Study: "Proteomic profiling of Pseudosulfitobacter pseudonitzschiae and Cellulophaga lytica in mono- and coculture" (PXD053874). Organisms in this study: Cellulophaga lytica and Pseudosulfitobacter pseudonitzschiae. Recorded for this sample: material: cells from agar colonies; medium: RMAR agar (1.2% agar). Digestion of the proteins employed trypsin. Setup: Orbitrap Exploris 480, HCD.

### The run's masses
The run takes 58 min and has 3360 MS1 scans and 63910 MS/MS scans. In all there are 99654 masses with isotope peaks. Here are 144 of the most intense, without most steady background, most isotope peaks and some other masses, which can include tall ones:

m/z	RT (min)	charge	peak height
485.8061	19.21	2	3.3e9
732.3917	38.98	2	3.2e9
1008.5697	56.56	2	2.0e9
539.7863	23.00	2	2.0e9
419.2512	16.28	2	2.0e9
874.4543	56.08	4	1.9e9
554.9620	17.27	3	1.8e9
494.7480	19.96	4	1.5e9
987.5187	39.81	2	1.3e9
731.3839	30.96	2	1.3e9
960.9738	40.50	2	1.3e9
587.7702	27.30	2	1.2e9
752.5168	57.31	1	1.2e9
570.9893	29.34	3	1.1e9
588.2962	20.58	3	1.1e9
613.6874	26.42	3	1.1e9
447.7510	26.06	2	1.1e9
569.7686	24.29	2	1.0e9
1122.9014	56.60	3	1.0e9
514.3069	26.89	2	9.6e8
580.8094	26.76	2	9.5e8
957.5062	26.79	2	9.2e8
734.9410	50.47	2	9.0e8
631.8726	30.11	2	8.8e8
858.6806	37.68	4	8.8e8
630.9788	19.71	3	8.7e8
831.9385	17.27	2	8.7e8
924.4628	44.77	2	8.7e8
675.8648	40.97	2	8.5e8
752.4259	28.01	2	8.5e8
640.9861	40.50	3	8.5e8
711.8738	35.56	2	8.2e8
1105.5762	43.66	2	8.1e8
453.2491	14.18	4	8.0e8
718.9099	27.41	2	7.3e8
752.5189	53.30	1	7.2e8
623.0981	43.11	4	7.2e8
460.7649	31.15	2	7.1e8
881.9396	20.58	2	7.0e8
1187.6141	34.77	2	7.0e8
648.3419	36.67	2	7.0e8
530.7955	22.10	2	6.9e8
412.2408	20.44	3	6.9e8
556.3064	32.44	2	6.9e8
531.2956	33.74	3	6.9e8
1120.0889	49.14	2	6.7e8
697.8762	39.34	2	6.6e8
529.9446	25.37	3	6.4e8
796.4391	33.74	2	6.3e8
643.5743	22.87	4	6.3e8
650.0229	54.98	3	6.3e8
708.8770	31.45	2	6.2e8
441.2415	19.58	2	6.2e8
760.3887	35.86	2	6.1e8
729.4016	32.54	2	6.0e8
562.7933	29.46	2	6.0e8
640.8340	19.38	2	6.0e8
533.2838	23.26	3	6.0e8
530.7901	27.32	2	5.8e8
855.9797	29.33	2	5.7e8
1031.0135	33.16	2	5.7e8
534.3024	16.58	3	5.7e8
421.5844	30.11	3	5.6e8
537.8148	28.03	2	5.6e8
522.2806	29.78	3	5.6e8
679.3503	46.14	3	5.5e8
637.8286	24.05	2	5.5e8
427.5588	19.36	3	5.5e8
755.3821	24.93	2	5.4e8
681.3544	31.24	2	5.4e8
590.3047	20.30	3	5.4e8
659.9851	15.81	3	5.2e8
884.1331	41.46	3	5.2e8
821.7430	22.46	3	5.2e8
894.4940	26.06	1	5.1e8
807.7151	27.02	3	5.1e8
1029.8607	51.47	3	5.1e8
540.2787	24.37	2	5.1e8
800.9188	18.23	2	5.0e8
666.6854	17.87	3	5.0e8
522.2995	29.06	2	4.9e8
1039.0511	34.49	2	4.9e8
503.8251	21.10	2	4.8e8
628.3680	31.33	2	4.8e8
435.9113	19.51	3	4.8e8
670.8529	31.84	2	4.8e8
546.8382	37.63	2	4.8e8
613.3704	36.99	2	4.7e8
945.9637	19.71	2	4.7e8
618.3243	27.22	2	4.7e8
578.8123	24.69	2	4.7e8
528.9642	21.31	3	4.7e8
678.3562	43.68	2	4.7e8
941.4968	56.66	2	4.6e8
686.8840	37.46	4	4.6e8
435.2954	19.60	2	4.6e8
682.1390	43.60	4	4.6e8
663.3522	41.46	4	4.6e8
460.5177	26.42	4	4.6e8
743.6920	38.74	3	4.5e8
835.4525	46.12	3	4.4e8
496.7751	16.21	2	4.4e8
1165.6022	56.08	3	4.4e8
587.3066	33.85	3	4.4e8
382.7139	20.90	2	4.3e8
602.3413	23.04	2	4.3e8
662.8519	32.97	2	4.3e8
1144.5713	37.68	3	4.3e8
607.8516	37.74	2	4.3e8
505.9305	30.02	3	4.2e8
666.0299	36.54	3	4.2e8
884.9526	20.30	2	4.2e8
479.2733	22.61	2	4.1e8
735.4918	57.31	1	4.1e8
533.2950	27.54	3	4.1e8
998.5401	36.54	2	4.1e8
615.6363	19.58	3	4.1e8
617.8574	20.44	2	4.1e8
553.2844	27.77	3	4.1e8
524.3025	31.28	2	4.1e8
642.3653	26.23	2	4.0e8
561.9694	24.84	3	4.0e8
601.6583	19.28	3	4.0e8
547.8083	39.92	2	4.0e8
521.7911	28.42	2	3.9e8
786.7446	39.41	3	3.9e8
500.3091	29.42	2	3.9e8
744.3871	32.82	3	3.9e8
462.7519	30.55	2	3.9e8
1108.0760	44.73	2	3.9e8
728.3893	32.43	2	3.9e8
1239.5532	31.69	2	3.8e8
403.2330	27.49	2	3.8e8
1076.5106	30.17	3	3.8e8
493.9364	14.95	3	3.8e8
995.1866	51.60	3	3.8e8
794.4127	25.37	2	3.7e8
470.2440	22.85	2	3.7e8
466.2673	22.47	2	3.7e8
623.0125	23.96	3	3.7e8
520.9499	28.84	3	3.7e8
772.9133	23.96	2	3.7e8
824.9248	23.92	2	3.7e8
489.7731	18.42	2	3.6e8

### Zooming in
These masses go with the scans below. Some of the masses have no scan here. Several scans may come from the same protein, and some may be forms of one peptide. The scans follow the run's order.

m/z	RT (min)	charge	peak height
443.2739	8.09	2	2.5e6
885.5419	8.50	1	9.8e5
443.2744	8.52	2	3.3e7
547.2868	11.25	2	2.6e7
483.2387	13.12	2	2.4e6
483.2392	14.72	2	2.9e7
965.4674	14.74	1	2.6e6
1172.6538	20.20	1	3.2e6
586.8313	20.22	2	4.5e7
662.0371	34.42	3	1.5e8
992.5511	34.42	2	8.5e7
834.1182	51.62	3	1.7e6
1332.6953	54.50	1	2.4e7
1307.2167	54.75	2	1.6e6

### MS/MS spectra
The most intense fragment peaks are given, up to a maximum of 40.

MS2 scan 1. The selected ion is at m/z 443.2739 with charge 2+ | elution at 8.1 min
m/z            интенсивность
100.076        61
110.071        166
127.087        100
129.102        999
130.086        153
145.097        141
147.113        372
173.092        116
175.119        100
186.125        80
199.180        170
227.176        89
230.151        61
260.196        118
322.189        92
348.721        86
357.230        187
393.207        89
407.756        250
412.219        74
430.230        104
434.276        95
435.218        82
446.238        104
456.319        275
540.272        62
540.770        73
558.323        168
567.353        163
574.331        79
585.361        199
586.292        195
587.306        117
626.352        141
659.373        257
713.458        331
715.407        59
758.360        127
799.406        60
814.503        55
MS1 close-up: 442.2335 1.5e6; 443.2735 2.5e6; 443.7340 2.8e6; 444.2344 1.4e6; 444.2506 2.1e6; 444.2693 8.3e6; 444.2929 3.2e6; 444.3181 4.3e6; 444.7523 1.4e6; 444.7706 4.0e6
Shortlist:
1. ATKEPVIK - 0.99
Protein: Small ribosomal subunit protein uS8 (rpsH, F0RF06)
Annotation:
y1-H2O 129.10
y1-NH3 130.09
a2 145.10
y1 147.11
b2 173.09
int. TK 230.15
y2 260.20
y6-NH3^2 348.72
y6^2 357.23
y7^2 407.76
b4-H2O 412.22
b4 430.23
y4 456.32
y5-H2O 567.35
y5 585.36
b6 626.35
y6 713.46
y7 814.50

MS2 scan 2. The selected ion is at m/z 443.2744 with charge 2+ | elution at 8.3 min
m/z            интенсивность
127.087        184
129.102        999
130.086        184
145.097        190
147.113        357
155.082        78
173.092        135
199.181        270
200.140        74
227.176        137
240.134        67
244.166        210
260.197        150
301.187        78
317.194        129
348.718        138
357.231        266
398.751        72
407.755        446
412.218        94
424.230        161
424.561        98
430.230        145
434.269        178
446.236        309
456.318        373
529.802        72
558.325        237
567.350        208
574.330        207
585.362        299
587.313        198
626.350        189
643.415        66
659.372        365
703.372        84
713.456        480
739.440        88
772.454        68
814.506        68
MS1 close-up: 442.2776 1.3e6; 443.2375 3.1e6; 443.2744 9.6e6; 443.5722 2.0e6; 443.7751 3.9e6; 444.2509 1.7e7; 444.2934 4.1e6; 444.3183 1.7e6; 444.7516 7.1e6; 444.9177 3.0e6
The same precursor as scan 1 and at about the same time. Shared peaks include that scan's y1, y2, y4, y5, y6, y6^2, y7 and y7^2.
Shortlist:
1. ATKEPVIK - 0.99
Protein: Small ribosomal subunit protein uS8 (rpsH, F0RF06)
Annotation:
y1-H2O 129.10
y1-NH3 130.09
a2 145.10
y1 147.11
b2-H2O 155.08
b2 173.09
y2 260.20
b3 301.19
y6-NH3^2 348.72
y6^2 357.23
y7-H2O^2 398.75
y7^2 407.76
b4-H2O 412.22
b4 430.23
precursor-H2O^2 434.27
y4 456.32
y5-H2O 567.35
y5 585.36
b6 626.35
y6 713.46
b7 739.44
y7 814.51
Probably co-isolated: GPDKNLEKEAAR (3+), giving y3 317.19, y4 446.24, y5 574.33, y6 703.37

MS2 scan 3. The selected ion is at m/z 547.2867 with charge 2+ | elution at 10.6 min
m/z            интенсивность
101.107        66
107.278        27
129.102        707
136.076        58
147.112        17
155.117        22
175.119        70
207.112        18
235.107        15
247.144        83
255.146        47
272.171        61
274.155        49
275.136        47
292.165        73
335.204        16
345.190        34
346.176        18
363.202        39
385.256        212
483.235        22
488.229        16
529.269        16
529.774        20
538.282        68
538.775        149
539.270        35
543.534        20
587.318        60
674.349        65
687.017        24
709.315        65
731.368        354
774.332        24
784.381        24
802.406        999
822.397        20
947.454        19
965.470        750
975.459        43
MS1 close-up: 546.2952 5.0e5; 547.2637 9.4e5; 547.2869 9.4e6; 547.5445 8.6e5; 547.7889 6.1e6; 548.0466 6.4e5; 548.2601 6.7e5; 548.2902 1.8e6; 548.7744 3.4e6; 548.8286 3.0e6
Shortlist:
1. KYAGSSDLPR - 0.99
Protein: Small ribosomal subunit protein uS8 (rpsH, F0RF06)
Annotation:
a1 101.11
immonium Y 136.08
y1 175.12
int. YA-CO 207.11
int. YA 235.11
y2-NH3 255.15
y2 272.17
b2-H2O 274.16
b2-NH3 275.14
b2 292.17
a3 335.20
b3-H2O 345.19
b3-NH3 346.18
b3 363.20
y3 385.26
y9^2 483.24
precursor-H2O^2 538.28
precursor-NH3^2 538.78
y5 587.32
y6 674.35
b7 709.32
y7 731.37
y8 802.41
b8 822.40
y9-H2O 947.45
y9 965.47

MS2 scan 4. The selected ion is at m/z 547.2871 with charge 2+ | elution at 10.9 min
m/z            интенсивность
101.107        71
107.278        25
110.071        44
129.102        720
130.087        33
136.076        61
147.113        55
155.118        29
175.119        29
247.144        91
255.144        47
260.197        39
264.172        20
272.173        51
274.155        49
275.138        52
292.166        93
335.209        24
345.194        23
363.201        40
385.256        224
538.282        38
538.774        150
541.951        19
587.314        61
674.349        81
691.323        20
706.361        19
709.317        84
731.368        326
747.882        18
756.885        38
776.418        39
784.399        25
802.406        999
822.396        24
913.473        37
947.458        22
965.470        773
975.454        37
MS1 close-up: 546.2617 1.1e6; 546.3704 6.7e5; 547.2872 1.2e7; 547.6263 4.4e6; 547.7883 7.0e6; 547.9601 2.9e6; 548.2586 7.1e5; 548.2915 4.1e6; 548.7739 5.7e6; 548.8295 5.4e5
Same precursor as scan 3 and at about the same time. The peaks in common include that scan's y1, y2, y3, y5, y6, y7, y8 and y9.
Shortlist:
1. KYAGSSDLPR - 0.99
Protein: Small ribosomal subunit protein uS8 (rpsH, F0RF06)
Annotation:
a1 101.11
immonium Y 136.08
y1 175.12
y2-NH3 255.14
a2 264.17
y2 272.17
b2-H2O 274.16
b2-NH3 275.14
b2 292.17
a3 335.21
b3-H2O 345.19
b3 363.20
y3 385.26
precursor-H2O^2 538.28
precursor-NH3^2 538.77
y5 587.31
y6 674.35
b7 709.32
y7 731.37
y8-H2O 784.40
y8 802.41
b8 822.40
y9-H2O 947.46
y9 965.47

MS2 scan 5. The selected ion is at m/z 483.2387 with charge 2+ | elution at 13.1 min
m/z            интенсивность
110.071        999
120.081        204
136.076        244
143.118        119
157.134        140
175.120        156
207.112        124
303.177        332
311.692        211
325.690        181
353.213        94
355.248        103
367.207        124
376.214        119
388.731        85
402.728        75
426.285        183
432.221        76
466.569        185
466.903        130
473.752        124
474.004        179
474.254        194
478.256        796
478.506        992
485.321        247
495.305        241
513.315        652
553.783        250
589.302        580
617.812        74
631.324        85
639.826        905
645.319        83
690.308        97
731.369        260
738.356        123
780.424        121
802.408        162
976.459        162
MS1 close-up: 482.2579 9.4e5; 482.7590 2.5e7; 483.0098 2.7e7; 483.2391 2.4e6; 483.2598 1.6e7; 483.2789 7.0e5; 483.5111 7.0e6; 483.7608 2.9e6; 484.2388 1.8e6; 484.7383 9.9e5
Compared with scan 3, the neutral mass is about 128.10 Da lighter. Shared peaks include that scan's y1, y7 and y8.
Shortlist:
1. YAGSSDLPR - 0.90
Protein: Small ribosomal subunit protein uS8 (rpsH, F0RF06)
Annotation:
immonium Y 136.08
y1 175.12
a2 207.11
y7 731.37
y8 802.41

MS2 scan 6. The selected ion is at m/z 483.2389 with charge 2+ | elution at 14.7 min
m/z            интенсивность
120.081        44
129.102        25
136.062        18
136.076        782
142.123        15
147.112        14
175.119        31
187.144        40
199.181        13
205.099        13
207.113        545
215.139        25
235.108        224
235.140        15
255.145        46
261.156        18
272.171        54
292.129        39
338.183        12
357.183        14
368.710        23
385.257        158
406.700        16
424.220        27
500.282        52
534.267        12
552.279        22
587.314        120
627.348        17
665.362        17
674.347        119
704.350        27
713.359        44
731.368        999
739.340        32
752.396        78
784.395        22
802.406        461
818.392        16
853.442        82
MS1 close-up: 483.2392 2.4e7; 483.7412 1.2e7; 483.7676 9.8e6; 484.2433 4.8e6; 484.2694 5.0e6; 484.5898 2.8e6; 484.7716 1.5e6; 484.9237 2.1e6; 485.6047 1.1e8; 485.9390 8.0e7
The same precursor as scan 5, but 2 min later. Shared peaks include that scan's y1, y7 and y8.
Shortlist:
1. YAGSSDLPR - 0.99
Protein: Small ribosomal subunit protein uS8 (rpsH, F0RF06)
Annotation:
immonium Y 136.08
y1 175.12
a2 207.11
b2 235.11
y2-NH3 255.15
y2 272.17
b3 292.13
y7-H2O^2 357.18
y3 385.26
y4 500.28
y5 587.31
y6 674.35
y7-H2O 713.36
y7 731.37
y8-H2O 784.40
y8 802.41
Probably co-isolated: ITSIQYNK (2+), giving y1 147.11, b2 215.14, y2 261.16, y3 424.22, y4 552.28, y5 665.36, y6 752.40, y7 853.44

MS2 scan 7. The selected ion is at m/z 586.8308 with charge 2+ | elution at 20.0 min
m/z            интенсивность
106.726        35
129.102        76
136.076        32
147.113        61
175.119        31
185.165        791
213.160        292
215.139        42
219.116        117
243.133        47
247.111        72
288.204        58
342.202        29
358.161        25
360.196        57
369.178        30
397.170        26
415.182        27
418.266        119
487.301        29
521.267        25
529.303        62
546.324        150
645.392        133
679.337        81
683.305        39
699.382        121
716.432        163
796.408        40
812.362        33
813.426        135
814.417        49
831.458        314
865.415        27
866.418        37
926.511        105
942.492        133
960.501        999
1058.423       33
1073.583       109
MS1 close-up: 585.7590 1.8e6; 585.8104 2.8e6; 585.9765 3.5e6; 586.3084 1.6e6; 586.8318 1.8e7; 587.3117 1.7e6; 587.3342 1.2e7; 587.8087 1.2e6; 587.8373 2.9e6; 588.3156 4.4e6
Shortlist:
1. VIEDAVQGTIK - 0.99
Protein: Small ribosomal subunit protein uS8 (rpsH, F0RF06)
Annotation:
y1-H2O 129.10
y1 147.11
a2 185.17
b2 213.16
int. TI 215.14
int. IE 243.13
b3 342.20
int. IED 358.16
int. EDAV 415.18
y4 418.27
y5-NH3 529.30
y5 546.32
y6 645.39
y7 716.43
y8 831.46
y9-H2O 942.49
y9 960.50
y10 1073.58
Probably co-isolated: M[+15.9949]VINPDVNVR (2+), giving y1 175.12, b2 247.11, b3 360.20, y4 487.30, y6 699.38, y7 813.43, y8 926.51

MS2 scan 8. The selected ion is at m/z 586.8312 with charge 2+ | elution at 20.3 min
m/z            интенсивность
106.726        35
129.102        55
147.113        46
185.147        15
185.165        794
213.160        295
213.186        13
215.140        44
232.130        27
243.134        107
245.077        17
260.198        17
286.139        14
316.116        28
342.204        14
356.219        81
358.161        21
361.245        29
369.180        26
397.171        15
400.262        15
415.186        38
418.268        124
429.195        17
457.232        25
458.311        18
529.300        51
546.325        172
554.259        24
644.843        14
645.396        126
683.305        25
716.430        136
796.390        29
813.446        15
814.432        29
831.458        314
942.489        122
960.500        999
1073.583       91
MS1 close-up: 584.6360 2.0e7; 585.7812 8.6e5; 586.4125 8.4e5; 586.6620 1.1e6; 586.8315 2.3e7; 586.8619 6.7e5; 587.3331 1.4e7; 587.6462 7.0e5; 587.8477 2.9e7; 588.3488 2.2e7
The same precursor as scan 7 and at about the same time. The peaks in common include that scan's y1, y4, y5, y6, y7, y8, y9 and y10.
Shortlist:
1. VIEDAVQGTIK - 0.99
Protein: Small ribosomal subunit protein uS8 (rpsH, F0RF06)
Annotation:
y1-H2O 129.10
y1 147.11
a2 185.17
b2 213.16
int. TI 215.14
int. IE 243.13
int. ED 245.08
y2 260.20
int. DAV 286.14
int. EDA 316.12
b3 342.20
int. IED 358.16
y3 361.25
y4-H2O 400.26
int. EDAV 415.19
y4 418.27
b4 457.23
y5-NH3 529.30
y5 546.33
y6 645.40
y7 716.43
y8-H2O 813.45
y8-NH3 814.43
y8 831.46
y9-H2O 942.49
y9 960.50
y10 1073.58

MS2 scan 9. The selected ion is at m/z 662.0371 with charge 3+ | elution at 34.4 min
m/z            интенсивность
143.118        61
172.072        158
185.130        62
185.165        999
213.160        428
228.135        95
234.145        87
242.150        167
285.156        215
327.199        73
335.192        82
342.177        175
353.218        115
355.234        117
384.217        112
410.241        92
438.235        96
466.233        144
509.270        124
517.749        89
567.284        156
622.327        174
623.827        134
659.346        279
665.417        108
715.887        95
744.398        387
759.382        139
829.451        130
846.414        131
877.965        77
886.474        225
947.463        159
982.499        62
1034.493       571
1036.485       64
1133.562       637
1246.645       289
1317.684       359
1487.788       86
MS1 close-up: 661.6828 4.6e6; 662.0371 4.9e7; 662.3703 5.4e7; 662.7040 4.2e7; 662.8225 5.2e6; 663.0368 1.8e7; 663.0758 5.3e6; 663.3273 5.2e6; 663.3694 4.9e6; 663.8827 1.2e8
Shortlist:
1. VLNGLGIAIVSTSHGVMTSK - 0.99
Protein: Small ribosomal subunit protein uS8 (rpsH, F0RF06)
Annotation:
int. NG 172.07
int. IA 185.13
a2 185.17
b2 213.16
int. LN 228.14
y2 234.15
int. GIA 242.15
int. LNG 285.16
b3 327.20
y3 335.19
int. NGLG 342.18
int. LGIA 355.23
y4 466.23
y10^2 517.75
y11^2 567.28
y6 622.33
y12^2 623.83
y13^2 659.35
y14^2 715.89
y15^2 744.40
y7 759.38
y17^2 829.45
y8 846.41
y18-NH3^2 877.97
y18^2 886.47
y9 947.46
y10 1034.49
y11 1133.56
y12 1246.65
y13 1317.68
y15 1487.79

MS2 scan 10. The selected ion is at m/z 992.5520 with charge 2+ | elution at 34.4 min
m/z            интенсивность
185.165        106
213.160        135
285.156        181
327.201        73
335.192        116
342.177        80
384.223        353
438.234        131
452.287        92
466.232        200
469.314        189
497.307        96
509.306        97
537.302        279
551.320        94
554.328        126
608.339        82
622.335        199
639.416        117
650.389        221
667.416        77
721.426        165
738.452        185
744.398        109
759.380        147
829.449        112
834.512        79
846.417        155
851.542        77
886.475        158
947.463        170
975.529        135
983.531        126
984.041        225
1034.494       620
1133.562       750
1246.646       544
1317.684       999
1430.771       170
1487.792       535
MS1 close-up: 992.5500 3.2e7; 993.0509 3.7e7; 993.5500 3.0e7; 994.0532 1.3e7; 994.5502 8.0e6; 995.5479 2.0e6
Same neutral mass as scan 9, in a different charge state and at about the same time. Recurring here: that scan's y10, y11, y12, y13, y15, y15^2, y17^2 and y18^2.
Shortlist:
1. VLNGLGIAIVSTSHGVMTSK - 0.99
Protein: Small ribosomal subunit protein uS8 (rpsH, F0RF06)
Annotation:
a2 185.17
b2 213.16
int. LNG 285.16
b3 327.20
y3 335.19
int. NGLG 342.18
b4 384.22
y4 466.23
a5 469.31
b5 497.31
b6-NH3 537.30
b6 554.33
a7 639.42
b7-NH3 650.39
b7 667.42
b8-NH3 721.43
b8 738.45
y15^2 744.40
y7 759.38
y17^2 829.45
b9-NH3 834.51
y8 846.42
b9 851.54
y18^2 886.48
y9 947.46
precursor-H2O^2 983.53
precursor-NH3^2 984.04
y10 1034.49
y11 1133.56
y12 1246.65
y13 1317.68
y14 1430.77
y15 1487.79

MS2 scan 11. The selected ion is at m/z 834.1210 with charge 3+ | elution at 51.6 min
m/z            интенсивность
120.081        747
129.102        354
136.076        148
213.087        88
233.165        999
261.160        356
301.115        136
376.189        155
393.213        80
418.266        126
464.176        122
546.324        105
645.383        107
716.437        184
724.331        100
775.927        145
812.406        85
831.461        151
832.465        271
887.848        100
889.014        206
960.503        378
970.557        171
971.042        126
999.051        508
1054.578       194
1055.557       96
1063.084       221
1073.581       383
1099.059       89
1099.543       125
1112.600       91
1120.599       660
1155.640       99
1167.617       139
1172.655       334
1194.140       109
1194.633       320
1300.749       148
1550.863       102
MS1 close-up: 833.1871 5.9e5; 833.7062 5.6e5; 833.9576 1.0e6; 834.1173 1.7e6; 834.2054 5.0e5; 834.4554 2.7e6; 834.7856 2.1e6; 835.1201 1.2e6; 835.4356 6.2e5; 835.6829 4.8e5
Compared with scan 8, the neutral mass is about 1327.69 Da heavier. The peaks in common include that scan's y4, y5, y6, y7, y8, y9 and y10.
Shortlist:
1. LFDQGYILSYKVIEDAVQGTIK - 0.99
Protein: Small ribosomal subunit protein uS8 (rpsH, F0RF06)
Annotation:
immonium F 120.08
y1-H2O 129.10
immonium Y 136.08
a2 233.17
b2 261.16
int. DQG 301.12
b3 376.19
y4 418.27
int. DQGY 464.18
y5 546.32
y6 645.38
y7 716.44
b6 724.33
y14^2 775.93
y8 831.46
y15^2 832.47
y16^2 889.01
y9 960.50
y17^2 970.56
y18^2 999.05
y19-NH3^2 1054.58
y10-H2O 1055.56
y19^2 1063.08
y10 1073.58
y20^2 1120.60
y11-NH3 1155.64
y11 1172.66
y21^2 1194.14
y12 1300.75
y14 1550.86

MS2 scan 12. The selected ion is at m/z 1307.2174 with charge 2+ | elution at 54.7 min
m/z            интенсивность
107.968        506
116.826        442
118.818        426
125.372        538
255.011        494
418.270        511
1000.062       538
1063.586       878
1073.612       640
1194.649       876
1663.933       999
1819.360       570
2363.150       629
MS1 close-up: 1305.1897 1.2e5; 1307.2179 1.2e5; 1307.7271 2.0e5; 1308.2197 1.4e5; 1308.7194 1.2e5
Shortlist:
1. ILFDQGYILSYKVIEDAVQGTIK - 0.60
2. other - 0.40
Protein: Small ribosomal subunit protein uS8 (rpsH, F0RF06), if the peptide is right
Annotation:
y4 418.27
b9 1063.59
y15 1663.93

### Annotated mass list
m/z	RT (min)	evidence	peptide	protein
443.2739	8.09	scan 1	ATKEPVIK	rpsH
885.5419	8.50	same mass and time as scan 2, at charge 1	ATKEPVIK	rpsH
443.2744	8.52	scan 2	ATKEPVIK	rpsH
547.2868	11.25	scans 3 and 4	KYAGSSDLPR	rpsH
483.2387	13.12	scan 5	YAGSSDLPR	rpsH
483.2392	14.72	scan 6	YAGSSDLPR	rpsH
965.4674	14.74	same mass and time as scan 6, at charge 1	YAGSSDLPR	rpsH
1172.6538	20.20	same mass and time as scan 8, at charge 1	VIEDAVQGTIK	rpsH
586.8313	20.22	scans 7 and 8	VIEDAVQGTIK	rpsH
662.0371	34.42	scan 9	VLNGLGIAIVSTSHGVMTSK	rpsH
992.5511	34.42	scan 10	VLNGLGIAIVSTSHGVMTSK	rpsH
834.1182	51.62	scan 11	LFDQGYILSYKVIEDAVQGTIK	rpsH
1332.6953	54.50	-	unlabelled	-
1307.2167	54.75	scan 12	ILFDQGYILSYKVIEDAVQGTIK (uncertain)	rpsH, if the peptide is right

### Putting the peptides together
- Scans 1, 2, 3, 4, 5, 6, 7, 8, 9, 10 and 11: 6 peptides of Small ribosomal subunit protein uS8 (rpsH, F0RF06). These scans cover residues 39-60, 68-75 and 87-116 of its 132 residues. Scan 12 may belong here too.